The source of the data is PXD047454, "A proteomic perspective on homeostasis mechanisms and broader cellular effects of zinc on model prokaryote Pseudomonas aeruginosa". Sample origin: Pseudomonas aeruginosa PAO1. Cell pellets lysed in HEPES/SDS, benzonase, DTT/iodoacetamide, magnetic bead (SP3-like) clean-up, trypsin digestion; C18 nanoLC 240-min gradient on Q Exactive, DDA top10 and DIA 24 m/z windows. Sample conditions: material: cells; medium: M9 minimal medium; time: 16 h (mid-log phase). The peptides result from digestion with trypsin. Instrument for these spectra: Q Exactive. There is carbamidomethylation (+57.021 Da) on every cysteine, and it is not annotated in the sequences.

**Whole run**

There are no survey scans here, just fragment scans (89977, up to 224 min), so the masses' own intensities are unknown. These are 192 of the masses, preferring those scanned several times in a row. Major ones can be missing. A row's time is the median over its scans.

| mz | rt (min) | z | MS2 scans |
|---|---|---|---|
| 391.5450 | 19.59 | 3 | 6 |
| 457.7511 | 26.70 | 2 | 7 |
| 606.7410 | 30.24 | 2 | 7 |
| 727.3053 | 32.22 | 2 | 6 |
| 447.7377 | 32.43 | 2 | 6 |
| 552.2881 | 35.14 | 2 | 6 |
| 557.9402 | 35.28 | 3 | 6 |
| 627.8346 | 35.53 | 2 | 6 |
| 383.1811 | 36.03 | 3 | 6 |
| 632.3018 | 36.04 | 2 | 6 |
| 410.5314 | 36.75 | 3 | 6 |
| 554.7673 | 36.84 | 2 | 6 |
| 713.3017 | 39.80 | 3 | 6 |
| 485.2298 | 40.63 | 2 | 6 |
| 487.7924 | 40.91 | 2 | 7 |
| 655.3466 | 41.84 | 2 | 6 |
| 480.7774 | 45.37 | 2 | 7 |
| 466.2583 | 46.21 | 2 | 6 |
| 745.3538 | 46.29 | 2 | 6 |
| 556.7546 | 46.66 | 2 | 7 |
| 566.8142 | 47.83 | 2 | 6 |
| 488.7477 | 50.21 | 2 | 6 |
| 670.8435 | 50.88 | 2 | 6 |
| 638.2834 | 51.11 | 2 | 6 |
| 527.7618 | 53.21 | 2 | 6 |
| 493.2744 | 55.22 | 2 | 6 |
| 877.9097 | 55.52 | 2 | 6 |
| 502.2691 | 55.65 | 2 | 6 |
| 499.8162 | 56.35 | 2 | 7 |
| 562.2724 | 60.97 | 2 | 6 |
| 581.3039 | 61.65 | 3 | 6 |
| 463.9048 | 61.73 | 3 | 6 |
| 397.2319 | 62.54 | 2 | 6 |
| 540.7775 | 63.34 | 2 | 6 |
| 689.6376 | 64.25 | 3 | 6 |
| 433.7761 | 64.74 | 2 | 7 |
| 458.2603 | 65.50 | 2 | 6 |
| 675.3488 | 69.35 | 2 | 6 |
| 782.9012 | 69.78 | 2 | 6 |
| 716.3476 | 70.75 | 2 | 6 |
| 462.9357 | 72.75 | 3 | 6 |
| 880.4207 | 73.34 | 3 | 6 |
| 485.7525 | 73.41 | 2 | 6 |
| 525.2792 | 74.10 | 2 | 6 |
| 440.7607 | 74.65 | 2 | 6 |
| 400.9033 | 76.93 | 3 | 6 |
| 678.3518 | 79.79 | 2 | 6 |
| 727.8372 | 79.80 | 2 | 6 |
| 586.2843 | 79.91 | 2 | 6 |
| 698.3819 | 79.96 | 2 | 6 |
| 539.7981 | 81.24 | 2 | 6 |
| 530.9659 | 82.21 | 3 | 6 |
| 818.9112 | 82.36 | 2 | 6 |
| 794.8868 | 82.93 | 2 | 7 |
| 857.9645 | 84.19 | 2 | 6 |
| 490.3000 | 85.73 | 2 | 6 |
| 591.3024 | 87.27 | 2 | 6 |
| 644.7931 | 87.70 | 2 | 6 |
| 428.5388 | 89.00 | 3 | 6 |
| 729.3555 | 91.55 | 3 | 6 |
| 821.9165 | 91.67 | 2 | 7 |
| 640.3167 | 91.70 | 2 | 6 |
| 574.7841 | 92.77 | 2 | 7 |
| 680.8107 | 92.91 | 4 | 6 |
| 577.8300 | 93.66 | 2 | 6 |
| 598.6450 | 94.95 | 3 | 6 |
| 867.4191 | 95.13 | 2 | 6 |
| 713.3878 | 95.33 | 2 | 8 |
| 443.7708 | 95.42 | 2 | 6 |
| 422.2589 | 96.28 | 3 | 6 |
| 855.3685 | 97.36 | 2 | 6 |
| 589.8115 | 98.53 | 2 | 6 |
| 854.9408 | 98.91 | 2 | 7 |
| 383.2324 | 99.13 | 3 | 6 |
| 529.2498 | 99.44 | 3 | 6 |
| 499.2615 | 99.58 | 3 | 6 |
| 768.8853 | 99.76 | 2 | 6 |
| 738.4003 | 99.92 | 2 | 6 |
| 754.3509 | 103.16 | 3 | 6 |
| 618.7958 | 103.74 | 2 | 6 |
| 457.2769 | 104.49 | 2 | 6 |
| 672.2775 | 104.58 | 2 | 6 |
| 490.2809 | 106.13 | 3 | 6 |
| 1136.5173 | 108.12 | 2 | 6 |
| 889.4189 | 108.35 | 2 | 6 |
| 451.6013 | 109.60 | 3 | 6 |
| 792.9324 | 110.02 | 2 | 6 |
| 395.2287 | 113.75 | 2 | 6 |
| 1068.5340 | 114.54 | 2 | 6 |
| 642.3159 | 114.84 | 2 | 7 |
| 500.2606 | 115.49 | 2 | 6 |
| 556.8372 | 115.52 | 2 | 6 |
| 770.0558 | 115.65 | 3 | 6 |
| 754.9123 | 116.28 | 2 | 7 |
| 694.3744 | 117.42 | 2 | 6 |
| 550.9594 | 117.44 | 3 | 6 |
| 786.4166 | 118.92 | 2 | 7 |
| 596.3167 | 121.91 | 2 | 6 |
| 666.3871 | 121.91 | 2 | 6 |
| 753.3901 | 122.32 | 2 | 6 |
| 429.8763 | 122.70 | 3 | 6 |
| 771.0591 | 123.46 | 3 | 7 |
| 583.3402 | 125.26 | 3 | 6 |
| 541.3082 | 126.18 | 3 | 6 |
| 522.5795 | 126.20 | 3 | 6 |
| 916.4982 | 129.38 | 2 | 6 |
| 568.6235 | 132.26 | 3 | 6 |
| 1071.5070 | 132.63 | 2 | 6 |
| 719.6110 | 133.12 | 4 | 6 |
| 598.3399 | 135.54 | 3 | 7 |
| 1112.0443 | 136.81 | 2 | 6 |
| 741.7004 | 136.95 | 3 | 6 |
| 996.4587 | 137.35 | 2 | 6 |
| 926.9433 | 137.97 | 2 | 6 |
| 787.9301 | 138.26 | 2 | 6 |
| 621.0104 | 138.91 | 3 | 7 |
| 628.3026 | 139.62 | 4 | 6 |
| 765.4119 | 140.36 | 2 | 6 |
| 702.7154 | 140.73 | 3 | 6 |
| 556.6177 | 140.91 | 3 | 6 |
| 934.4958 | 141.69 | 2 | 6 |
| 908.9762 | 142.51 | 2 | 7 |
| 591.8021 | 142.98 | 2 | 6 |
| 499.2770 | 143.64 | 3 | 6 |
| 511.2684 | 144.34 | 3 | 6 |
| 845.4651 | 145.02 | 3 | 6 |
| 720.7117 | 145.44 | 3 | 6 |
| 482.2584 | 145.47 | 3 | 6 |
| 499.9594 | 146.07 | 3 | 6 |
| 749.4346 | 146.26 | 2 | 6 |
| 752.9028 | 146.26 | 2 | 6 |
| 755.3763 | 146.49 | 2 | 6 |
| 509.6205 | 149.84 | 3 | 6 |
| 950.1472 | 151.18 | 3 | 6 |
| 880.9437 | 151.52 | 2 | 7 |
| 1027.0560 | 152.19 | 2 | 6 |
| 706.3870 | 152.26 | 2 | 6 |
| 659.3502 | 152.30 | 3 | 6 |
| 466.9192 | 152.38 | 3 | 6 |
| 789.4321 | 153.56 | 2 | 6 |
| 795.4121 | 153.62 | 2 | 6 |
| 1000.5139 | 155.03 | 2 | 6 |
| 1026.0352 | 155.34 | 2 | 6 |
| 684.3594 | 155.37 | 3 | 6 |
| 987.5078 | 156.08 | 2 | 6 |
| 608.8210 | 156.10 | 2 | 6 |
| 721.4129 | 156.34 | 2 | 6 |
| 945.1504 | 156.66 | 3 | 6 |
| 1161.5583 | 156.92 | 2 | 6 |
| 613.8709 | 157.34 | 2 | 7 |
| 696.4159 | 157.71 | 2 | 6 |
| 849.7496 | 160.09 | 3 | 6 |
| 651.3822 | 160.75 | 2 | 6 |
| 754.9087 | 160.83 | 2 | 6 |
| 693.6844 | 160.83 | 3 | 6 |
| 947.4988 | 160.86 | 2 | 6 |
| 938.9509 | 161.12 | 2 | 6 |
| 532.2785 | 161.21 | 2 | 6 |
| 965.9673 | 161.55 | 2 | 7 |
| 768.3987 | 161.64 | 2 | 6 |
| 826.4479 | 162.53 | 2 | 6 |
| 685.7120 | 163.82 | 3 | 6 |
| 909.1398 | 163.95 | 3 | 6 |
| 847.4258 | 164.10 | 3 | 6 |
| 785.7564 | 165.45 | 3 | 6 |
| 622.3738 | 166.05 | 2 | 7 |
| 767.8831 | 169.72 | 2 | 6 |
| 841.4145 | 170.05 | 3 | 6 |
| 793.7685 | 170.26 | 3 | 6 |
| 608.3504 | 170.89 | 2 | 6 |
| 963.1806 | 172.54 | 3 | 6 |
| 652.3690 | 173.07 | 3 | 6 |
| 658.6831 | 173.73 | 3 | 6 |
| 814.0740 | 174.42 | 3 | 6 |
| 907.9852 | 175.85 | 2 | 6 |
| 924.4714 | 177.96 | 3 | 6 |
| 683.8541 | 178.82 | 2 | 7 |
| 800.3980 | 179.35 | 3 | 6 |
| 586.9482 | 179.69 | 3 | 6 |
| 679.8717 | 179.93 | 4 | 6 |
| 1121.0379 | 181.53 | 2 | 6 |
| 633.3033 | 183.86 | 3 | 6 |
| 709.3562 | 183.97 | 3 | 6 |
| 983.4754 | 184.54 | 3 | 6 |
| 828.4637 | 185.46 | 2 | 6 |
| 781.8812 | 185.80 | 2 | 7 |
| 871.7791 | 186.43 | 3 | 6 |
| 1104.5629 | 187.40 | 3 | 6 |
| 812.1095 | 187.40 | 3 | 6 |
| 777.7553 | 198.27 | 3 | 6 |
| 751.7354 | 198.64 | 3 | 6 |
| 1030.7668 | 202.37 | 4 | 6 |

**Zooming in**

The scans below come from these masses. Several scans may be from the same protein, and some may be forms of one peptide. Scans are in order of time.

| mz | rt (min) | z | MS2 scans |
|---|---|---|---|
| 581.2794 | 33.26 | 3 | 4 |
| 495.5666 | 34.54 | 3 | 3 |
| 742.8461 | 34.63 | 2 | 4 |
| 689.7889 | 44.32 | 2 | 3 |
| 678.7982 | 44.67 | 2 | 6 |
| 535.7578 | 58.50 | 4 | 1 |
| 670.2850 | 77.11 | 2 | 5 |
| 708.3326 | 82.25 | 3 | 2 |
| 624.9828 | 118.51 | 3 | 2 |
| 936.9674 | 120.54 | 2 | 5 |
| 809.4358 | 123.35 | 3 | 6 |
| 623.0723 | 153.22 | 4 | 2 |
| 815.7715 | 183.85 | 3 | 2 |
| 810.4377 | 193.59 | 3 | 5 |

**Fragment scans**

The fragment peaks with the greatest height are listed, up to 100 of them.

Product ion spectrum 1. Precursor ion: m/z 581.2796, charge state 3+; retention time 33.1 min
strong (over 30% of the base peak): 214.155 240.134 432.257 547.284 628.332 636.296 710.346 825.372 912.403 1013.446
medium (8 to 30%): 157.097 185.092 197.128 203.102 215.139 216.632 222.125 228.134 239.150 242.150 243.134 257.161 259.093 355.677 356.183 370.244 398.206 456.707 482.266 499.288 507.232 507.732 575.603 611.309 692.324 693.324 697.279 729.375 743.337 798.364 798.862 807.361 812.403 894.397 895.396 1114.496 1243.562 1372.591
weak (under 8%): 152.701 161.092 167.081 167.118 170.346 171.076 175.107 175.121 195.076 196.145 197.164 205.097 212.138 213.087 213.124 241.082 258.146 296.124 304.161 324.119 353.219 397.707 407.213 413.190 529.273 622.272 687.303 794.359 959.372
Identified fragments: {"175.107": "int(TT-CO)", "185.092": "int(TT-H2O)", "203.102": "int(TT)", "214.155": "int(QI-CO)", "215.139": "int(IE-CO)", "216.632": "y3^2", "239.150": "b2-H2O", "240.134": "b2-NH3", "241.082": "int(EE-H2O)", "242.150": "int(QI)", "243.134": "int(IE)", "257.161": "b2", "258.146": "y2-H2O", "259.093": "int(EE)", "353.219": "b3-NH3", "355.677": "y5^2", "356.183": "b6-H2O^2", "370.244": "b3", "413.190": "y6^2", "432.257": "y3", "456.707": "y7^2", "482.266": "b4-NH3", "499.288": "b4", "507.232": "y8^2", "507.732": "y8^2 M+1", "529.273": "y4-H2O", "547.284": "y4", "575.603": "precursor-NH3^3", "611.309": "b5-NH3", "622.272": "y10^2", "628.332": "b5", "693.324": "y5-NH3", "710.346": "y5", "729.375": "b6", "743.337": "y12^2", "798.364": "b13^2", "798.862": "y13-NH3^2", "807.361": "y13^2", "825.372": "y6", "894.397": "y7-H2O", "912.403": "y7", "1013.446": "y8", "1114.496": "y9", "1372.591": "y11"}
Peptide call: KQIEETTSDYDREK (confidence 99%)
Protein: Chaperonin GroEL (groEL, P30718)

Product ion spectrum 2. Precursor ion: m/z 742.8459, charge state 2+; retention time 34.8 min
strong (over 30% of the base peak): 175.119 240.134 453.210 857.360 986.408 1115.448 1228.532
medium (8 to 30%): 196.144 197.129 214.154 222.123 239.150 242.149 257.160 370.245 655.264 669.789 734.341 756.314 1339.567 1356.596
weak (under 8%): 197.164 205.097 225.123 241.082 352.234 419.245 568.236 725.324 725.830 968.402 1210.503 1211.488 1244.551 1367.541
Against scan 1, this peptide measures about 257.14 Da lighter. The peaks in common include that scan's b2 and b3. Moved by the same mass: scan 1's y3 to 175.119 (y1 here), y5 to 453.210 (y3 here), y6 to 568.236 (y4 here), y7 to 655.264 (y5 here), y8 to 756.314 (y6 here).
Identified fragments: {"175.119": "y1", "214.154": "int(QI-CO)", "239.150": "b2-H2O", "240.134": "b2-NH3", "242.149": "int(QI)", "257.160": "b2", "352.234": "b3-H2O", "370.245": "b3", "453.210": "y3", "568.236": "y4", "655.264": "y5", "669.789": "y11-H2O^2", "734.341": "precursor-NH3^2", "756.314": "y6", "857.360": "y7", "968.402": "y8-H2O", "986.408": "y8", "1115.448": "y9", "1228.532": "y10", "1339.567": "y11-NH3", "1356.596": "y11"}
Peptide call: KQIEETTSDYDR (confidence 99%)
Protein: Chaperonin GroEL (groEL, P30718)

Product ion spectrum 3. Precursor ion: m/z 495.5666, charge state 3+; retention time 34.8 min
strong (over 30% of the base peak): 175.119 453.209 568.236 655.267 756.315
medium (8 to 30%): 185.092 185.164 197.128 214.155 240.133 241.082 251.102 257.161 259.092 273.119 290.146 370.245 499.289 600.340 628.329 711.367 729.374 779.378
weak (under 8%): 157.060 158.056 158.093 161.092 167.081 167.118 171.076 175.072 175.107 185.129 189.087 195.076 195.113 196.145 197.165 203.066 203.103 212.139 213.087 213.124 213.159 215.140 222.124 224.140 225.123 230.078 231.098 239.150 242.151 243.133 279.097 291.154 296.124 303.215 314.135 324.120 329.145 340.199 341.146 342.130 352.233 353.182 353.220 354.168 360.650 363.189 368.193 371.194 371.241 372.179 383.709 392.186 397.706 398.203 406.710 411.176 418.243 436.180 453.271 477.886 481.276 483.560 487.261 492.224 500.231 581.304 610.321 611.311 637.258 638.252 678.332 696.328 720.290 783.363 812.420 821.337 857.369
Same neutral mass as scan 2, at another charge and at about the same time. Recurring here: scan 2's b2, b3, y1, y3, y4, y5, y6 and y7.
Identified fragments: {"158.093": "y1-NH3", "161.092": "int(TS-CO)", "171.076": "int(TS-H2O)", "175.072": "int(SD-CO)", "175.107": "int(TT-CO)", "175.119": "y1", "185.092": "int(TT-H2O)", "189.087": "int(TS)", "203.066": "int(SD)", "203.103": "int(TT)", "213.087": "int(ET-H2O)", "214.155": "int(QI-CO)", "215.140": "int(IE-CO)", "225.123": "int(IE-H2O)", "231.098": "int(ET)", "239.150": "b2-H2O", "240.133": "b2-NH3", "241.082": "int(EE-H2O)", "242.151": "int(QI)", "243.133": "int(IE)", "251.102": "int(DY-CO)", "257.161": "b2", "259.092": "int(EE)", "273.119": "y2-NH3", "279.097": "int(DY)", "290.146": "y2", "352.233": "b3-H2O", "353.182": "int(QIE-H2O)", "353.220": "b3-NH3", "354.168": "int(IEE-H2O)", "370.245": "b3", "371.194": "int(QIE)", "372.179": "int(IEE)", "406.710": "b7-H2O^2", "436.180": "y3-NH3", "453.209": "y3", "481.276": "b4-H2O", "499.289": "b4", "568.236": "y4", "610.321": "b5-H2O", "628.329": "b5", "637.258": "y5-H2O", "655.267": "y5", "711.367": "b6-H2O", "729.374": "b6", "756.315": "y6", "812.420": "b7-H2O", "857.369": "y7"}
Peptide call: KQIEETTSDYDR (confidence 99%)
Protein: Chaperonin GroEL (groEL, P30718)

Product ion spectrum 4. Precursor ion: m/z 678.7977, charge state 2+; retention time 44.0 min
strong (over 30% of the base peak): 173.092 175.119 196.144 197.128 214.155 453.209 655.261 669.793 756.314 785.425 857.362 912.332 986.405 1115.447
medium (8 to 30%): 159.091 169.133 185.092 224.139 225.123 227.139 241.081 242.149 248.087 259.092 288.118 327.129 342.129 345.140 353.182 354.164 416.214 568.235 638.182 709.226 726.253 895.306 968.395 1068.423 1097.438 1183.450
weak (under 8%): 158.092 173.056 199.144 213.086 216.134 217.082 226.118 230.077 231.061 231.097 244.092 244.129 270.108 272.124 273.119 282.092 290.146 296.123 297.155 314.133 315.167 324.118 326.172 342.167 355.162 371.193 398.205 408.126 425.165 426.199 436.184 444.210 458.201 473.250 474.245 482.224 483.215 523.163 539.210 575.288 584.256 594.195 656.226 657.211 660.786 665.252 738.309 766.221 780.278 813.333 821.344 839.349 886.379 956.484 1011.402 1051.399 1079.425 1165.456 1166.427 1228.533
Compared with scan 2, the neutral mass is about 128.10 Da lighter. The peaks in common include scan 2's y3, y4, y5, y6, y7, y8, y9 and y10. Shifted by that mass: that scan's b3 to 242.149 (b2 here).
Identified fragments: {"158.092": "y1-NH3", "175.119": "y1", "213.086": "int(ET-H2O)", "214.155": "a2", "224.139": "b2-H2O", "225.123": "b2-NH3", "231.097": "int(ET)", "241.081": "int(EE-H2O)", "242.149": "b2", "259.092": "int(EE)", "273.119": "y2-NH3", "290.146": "y2", "353.182": "b3-H2O", "354.164": "b3-NH3", "371.193": "b3", "436.184": "y3-NH3", "453.209": "y3", "482.224": "b4-H2O", "568.235": "y4", "584.256": "b5-NH3", "655.261": "y5", "669.793": "precursor-H2O^2", "738.309": "y6-H2O", "756.314": "y6", "839.349": "y7-H2O", "857.362": "y7", "886.379": "b8-H2O", "968.395": "y8-H2O", "986.405": "y8", "1097.438": "y9-H2O", "1115.447": "y9", "1165.456": "b10-NH3", "1228.533": "y10"}
Peptide call: QIEETTSDYDR (confidence 99%)
Protein: Chaperonin GroEL (groEL, P30718)
Likely also present: TDANGNPLTNQGR [z=2] - b2 217.082, b3 288.118, y4 474.245, y5 575.288, y7 785.425, y9 956.484

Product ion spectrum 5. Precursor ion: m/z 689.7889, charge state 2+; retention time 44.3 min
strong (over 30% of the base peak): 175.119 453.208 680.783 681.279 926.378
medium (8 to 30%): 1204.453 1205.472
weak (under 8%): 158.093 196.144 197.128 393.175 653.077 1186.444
Identified fragments: none
Peptide call: none found

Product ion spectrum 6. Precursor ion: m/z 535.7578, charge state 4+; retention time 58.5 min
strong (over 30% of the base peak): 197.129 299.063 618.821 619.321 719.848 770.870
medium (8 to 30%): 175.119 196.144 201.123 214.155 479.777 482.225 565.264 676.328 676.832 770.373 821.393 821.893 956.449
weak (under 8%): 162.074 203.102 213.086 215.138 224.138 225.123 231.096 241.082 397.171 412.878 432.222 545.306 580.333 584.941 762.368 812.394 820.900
Identified fragments: {"175.119": "y1", "203.102": "int(TT)", "213.086": "int(ET-H2O)", "214.155": "a2", "224.138": "b2-H2O", "225.123": "b2-NH3", "231.096": "int(ET)", "412.878": "y9^3", "432.222": "y3", "479.777": "y7^2", "482.225": "b4-H2O", "545.306": "y4", "618.821": "y9^2", "619.321": "y9^2 M+1", "676.328": "y10^2", "676.832": "y10^2 M+1", "719.848": "y11^2", "770.373": "y12^2", "812.394": "y13-NH3^2", "820.900": "y13^2"}
Peptide call: QIEETTSDYDREKLQER (confidence 99%)
Protein: Chaperonin GroEL (groEL, P30718)

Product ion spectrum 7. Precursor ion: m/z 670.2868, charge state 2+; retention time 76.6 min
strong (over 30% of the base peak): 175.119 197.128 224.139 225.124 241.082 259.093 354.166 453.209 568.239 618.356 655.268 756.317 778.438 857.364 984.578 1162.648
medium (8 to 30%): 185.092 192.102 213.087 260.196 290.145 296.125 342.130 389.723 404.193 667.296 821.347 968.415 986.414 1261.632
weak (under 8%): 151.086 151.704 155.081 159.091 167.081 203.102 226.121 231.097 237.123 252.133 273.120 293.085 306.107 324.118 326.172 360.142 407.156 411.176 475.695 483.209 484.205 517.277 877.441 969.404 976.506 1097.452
Compared with scan 4, this peptide measures about 17.02 Da lighter. Shared peaks include scan 4's y1, y2, y3, y4, y5, y6, y7 and y8. Moved by the same mass: that scan's b2 to 225.124, b3 to 354.166.
Identified fragments: {"175.119": "y1", "185.092": "int(TT-H2O)", "197.128": "a2", "203.102": "int(TT)", "213.087": "int(ET-H2O)", "225.124": "b2", "231.097": "int(ET)", "241.082": "int(EE-H2O)", "259.093": "int(EE)", "273.120": "y2-NH3", "290.145": "y2", "326.172": "a3", "342.130": "int(EET-H2O)", "354.166": "b3", "360.142": "int(EET)", "453.209": "y3", "483.209": "b4", "568.239": "y4", "655.268": "y5", "667.296": "b6-H2O", "756.317": "y6", "857.364": "y7", "986.414": "y8"}
Peptide call: [Gln->pyro-Glu]-QIEETTSDYDR (confidence 99%)
Protein: Chaperonin GroEL (groEL, P30718)

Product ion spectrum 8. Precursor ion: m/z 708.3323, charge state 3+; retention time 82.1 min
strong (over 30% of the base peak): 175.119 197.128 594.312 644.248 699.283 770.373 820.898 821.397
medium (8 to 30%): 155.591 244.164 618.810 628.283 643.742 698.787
Relative to scan 6, the neutral mass is about 17.03 Da lighter. Shared peaks include that scan's y1, y9^2, y12^2 and y13^2.
Identified fragments: {"175.119": "y1", "197.128": "a2", "618.810": "y9^2", "770.373": "y12^2", "820.898": "y13^2", "821.397": "y13^2 M+1"}
Peptide call: [Gln->pyro-Glu]-QIEETTSDYDREKLQER (confidence 90%)
Protein: Chaperonin GroEL (groEL, P30718)

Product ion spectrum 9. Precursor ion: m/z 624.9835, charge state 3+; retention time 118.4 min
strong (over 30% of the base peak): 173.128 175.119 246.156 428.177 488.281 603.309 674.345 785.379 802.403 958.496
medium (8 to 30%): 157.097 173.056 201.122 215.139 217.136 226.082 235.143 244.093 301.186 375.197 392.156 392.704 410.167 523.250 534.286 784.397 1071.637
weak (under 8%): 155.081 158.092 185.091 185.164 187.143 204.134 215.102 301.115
Identified fragments: {"157.097": "int(GV)", "158.092": "y1-NH3", "173.056": "int(DG)", "175.119": "y1", "187.143": "int(TI-CO)", "215.139": "int(TI)", "226.082": "b2-H2O", "244.093": "b2", "246.156": "y2", "301.115": "int(DGAG)", "375.197": "y3", "392.704": "y7-H2O^2", "428.177": "b4-H2O", "488.281": "y4", "603.309": "y5", "674.345": "y6", "784.397": "y7-H2O", "785.379": "y7-NH3", "802.403": "y7", "958.496": "y9"}
Peptide call: ENTTIIDGAGVQADIEAR (confidence 99%)
Protein: Chaperonin GroEL (groEL, P30718)

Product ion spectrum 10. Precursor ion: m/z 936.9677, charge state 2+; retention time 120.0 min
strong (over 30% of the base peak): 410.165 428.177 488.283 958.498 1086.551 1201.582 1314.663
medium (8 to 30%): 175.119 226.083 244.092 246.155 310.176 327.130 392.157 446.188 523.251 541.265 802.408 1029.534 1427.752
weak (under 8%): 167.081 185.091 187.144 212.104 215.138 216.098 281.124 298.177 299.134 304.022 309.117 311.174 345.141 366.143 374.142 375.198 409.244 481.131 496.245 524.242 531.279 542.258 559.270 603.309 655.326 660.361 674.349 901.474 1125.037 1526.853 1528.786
Same neutral mass as scan 9, at another charge, but 2 min later. Recurring here: scan 9's y1, y2, y3, y4, y5, y6, y7 and y9.
Identified fragments: {"175.119": "y1", "187.144": "int(TI-CO)", "215.138": "int(TI)", "216.098": "a2", "226.083": "b2-H2O", "244.092": "b2", "246.155": "y2", "327.130": "b3-H2O", "345.141": "b3", "375.198": "y3", "428.177": "b4-H2O", "446.188": "b4", "488.283": "y4", "531.279": "a5", "541.265": "b5-H2O", "559.270": "b5", "603.309": "y5", "655.326": "b6-NH3", "674.349": "y6", "802.408": "y7", "901.474": "y8", "958.498": "y9", "1029.534": "y10", "1086.551": "y11", "1201.582": "y12", "1314.663": "y13", "1427.752": "y14", "1528.786": "y15"}
Peptide call: ENTTIIDGAGVQADIEAR (confidence 99%)
Protein: Chaperonin GroEL (groEL, P30718)

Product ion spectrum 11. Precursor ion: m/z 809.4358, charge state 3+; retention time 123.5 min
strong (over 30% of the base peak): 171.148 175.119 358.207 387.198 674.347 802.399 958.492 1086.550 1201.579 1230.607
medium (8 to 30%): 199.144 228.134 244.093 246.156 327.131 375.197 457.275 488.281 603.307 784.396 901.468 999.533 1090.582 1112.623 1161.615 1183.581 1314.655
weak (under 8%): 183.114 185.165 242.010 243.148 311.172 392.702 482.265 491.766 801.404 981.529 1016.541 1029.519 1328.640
Against scan 9, this peptide measures about 553.36 Da heavier. Shared peaks include that scan's y1, y2, y3, y4, y5, y6, y7 and y9.
Identified fragments: {"171.148": "a2", "175.119": "y1", "199.144": "b2", "228.134": "int(IN)", "244.093": "int(EN)", "246.156": "y2", "375.197": "y3", "392.702": "y7-H2O^2", "488.281": "y4", "491.766": "b9-NH3^2", "603.307": "y5", "674.347": "y6", "784.396": "y7-H2O", "802.399": "y7", "901.468": "y8", "958.492": "y9", "981.529": "b9-H2O", "999.533": "b9", "1029.519": "y10", "1086.550": "y11", "1112.623": "b10", "1183.581": "y12-H2O", "1201.579": "y12", "1314.655": "y13"}
Peptide call: VVINKENTTIIDGAGVQADIEAR (confidence 99%)
Protein: Chaperonin GroEL (groEL, P30718)

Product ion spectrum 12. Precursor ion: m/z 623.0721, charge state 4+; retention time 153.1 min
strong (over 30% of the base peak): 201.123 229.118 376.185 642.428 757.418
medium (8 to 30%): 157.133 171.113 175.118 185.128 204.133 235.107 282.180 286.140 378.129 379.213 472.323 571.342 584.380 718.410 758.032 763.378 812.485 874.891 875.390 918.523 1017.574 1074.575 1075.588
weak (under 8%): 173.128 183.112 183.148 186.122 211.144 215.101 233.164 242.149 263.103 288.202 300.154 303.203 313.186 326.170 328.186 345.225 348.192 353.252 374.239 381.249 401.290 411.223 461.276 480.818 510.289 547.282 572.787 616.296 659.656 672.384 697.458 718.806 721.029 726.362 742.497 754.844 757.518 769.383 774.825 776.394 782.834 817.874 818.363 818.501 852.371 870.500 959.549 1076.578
Identified fragments: {"157.133": "a2", "175.118": "y1", "185.128": "b2", "288.202": "y2", "313.186": "b3", "401.290": "y3", "472.323": "y4", "642.428": "y6", "726.362": "y20^3", "754.844": "y13^2", "817.874": "b15^2", "874.891": "b16^2"}
Peptide call: ALQAIEGLKGDNEEQNVGIALLR plus a calcium ion in place of two protons (+37.947 Da), site not determined (confidence 40%)
Protein: Chaperonin GroEL (groEL, P30718), if the peptide is right

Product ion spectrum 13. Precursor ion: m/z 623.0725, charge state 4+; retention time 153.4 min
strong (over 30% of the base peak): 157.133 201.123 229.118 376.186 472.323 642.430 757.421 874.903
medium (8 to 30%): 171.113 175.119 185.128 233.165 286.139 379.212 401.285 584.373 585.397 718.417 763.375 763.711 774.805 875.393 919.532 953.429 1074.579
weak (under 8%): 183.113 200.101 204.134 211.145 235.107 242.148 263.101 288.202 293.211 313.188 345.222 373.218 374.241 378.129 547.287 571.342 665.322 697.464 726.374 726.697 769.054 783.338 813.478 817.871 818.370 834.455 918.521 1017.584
Identified fragments: {"157.133": "a2", "175.119": "y1", "185.128": "b2", "242.148": "int(GIA)", "288.202": "y2", "293.211": "y5^2", "313.188": "b3", "401.285": "y3", "472.323": "y4", "585.397": "y5", "642.430": "y6", "726.374": "y20^3", "769.054": "y21^3", "817.871": "b15^2", "818.370": "b15^2 M+1", "874.903": "b16^2"}
Peptide call: ALQAIEGLKGDNEEQNVGIALLR plus a calcium ion in place of two protons (+37.947 Da), site not determined (confidence 40%)
Protein: Chaperonin GroEL (groEL, P30718), if the peptide is right

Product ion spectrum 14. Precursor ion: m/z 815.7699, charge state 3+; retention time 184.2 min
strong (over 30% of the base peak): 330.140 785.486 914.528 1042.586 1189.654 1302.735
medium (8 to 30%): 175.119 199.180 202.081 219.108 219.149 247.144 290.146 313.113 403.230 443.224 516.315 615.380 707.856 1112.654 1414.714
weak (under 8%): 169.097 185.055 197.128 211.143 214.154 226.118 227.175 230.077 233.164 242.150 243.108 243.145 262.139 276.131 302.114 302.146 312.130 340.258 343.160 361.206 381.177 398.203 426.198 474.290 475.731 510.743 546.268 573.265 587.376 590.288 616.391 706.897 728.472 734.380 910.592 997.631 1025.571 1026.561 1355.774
Identified fragments: {"219.149": "a2", "247.144": "b2", "262.139": "y2", "361.206": "y3", "474.290": "y4", "510.743": "b9^2", "546.268": "b10^2", "587.376": "y5", "910.592": "y8", "997.631": "y9", "1112.654": "y10"}
Peptide call: FVNKPDTM[Oxidation]AAELDSPLLLLVDK (confidence 90%)
Protein: Chaperonin GroEL (groEL, P30718)

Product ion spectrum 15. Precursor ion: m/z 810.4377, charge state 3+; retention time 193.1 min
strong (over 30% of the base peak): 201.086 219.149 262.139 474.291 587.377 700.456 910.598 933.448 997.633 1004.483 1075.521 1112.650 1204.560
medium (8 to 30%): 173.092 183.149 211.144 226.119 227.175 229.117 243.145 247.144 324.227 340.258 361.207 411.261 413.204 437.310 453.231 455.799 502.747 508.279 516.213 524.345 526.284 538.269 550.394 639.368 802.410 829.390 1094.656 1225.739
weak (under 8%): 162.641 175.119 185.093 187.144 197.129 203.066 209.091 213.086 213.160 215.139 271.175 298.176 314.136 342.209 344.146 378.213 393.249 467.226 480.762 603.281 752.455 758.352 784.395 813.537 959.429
Against scan 14, this peptide measures about 16.00 Da lighter. Shared peaks include that scan's b2, y2, y3, y4, y5, y8, y9 and y10. Moved by the same mass, divided by the ion's charge: scan 14's b9^2 to 502.747, b10^2 to 538.269.
Identified fragments: {"173.092": "int(AE-CO)", "183.149": "int(PL-CO)", "185.093": "int(SP)", "201.086": "int(AE)", "203.066": "int(DS)", "211.144": "int(PL)", "213.086": "int(PD)", "213.160": "int(LV)", "219.149": "a2", "227.175": "int(LL)", "229.117": "int(LD)", "243.145": "int(NK)", "247.144": "b2", "262.139": "y2", "298.176": "int(SPL)", "314.136": "int(PDT)", "324.227": "int(PLL)", "340.258": "int(LLL)", "361.207": "y3", "411.261": "int(SPLL)", "413.204": "int(LDSP)", "437.310": "int(PLLL)", "455.799": "y8^2", "467.226": "b8^2", "474.291": "y4", "502.747": "b9^2", "516.213": "int(PDTMA)", "538.269": "b10^2", "550.394": "int(PLLLL)", "587.377": "y5", "700.456": "y6", "784.395": "b7-H2O", "802.410": "b7", "813.537": "y7", "910.598": "y8", "933.448": "b8", "997.633": "y9", "1004.483": "b9", "1075.521": "b10", "1094.656": "y10-H2O", "1112.650": "y10", "1204.560": "b11", "1225.739": "y11"}
Peptide call: FVNKPDTMAAELDSPLLLLVDK (confidence 99%)
Protein: Chaperonin GroEL (groEL, P30718)

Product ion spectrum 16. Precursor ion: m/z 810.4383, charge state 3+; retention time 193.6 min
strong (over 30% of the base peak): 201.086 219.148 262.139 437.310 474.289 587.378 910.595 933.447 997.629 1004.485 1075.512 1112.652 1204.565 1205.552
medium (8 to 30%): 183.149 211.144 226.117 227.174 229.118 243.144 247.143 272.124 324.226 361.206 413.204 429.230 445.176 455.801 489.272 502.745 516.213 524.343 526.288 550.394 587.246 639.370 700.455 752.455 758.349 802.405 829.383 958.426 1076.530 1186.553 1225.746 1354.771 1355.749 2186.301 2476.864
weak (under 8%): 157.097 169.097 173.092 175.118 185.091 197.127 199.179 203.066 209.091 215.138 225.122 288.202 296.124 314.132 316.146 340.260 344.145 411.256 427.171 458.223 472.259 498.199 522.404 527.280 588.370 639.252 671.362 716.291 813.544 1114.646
The same precursor as scan 15. Recurring here: scan 15's y5, y6, y7, y8, y8^2, y9, y10 and y11.
Identified fragments: {"157.097": "int(SP-CO)", "173.092": "int(AE-CO)", "183.149": "int(PL-CO)", "185.091": "int(SP)", "199.179": "int(LL-CO)", "201.086": "int(AE)", "203.066": "int(DS)", "211.144": "int(PL)", "219.148": "a2", "227.174": "int(LL)", "229.118": "int(LD)", "243.144": "int(NK)", "247.143": "b2", "262.139": "y2", "272.124": "int(AAE)", "296.124": "int(PDT-H2O)", "314.132": "int(PDT)", "324.226": "int(PLL)", "340.260": "int(LLL)", "361.206": "y3", "411.256": "int(SPLL)", "413.204": "int(LDSP)", "437.310": "int(PLLL)", "445.176": "int(PDTM)", "455.801": "y8^2", "458.223": "b8-H2O^2", "472.259": "b4-NH3", "474.289": "y4", "502.745": "b9^2", "516.213": "int(PDTMA)", "550.394": "int(PLLLL)", "587.246": "int(PDTMAA)", "587.378": "y5", "700.455": "y6", "802.405": "b7", "813.544": "y7", "910.595": "y8", "933.447": "b8", "997.629": "y9", "1004.485": "b9", "1075.512": "b10", "1112.652": "y10", "1186.553": "b11-H2O", "1204.565": "b11", "1225.746": "y11", "1354.771": "y12"}
Peptide call: FVNKPDTMAAELDSPLLLLVDK (confidence 99%)
Protein: Chaperonin GroEL (groEL, P30718)

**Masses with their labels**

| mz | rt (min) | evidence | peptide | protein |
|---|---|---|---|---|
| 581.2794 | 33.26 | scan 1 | KQIEETTSDYDREK | groEL |
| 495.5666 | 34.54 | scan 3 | KQIEETTSDYDR | groEL |
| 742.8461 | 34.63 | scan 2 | KQIEETTSDYDR | groEL |
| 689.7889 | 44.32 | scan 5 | unassigned | - |
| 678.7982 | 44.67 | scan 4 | QIEETTSDYDR | groEL |
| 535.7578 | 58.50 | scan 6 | QIEETTSDYDREKLQER | groEL |
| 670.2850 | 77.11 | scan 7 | [Gln->pyro-Glu]-QIEETTSDYDR | groEL |
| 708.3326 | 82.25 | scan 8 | [Gln->pyro-Glu]-QIEETTSDYDREKLQER | groEL |
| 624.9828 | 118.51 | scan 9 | ENTTIIDGAGVQADIEAR | groEL |
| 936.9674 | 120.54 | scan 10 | ENTTIIDGAGVQADIEAR | groEL |
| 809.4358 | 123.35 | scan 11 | VVINKENTTIIDGAGVQADIEAR | groEL |
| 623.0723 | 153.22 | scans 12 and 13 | ALQAIEGLKGDNEEQNVGIALLR and a calcium ion in place of two protons (+37.947 Da), position not fixed by the fragments (only a guess) | groEL, if the peptide is right |
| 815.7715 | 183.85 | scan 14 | FVNKPDTM[Oxidation]AAELDSPLLLLVDK | groEL |
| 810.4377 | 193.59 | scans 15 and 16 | FVNKPDTMAAELDSPLLLLVDK | groEL |

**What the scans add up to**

- Scans 1, 2, 3, 4, 6, 7, 8, 9, 10, 11, 14, 15 and 16: 7 peptides of Chaperonin GroEL (groEL, P30718). These scans cover residues 204-225, 323-345 and 351-368 of its 547 residues. Scans 12 and 13 may belong here too.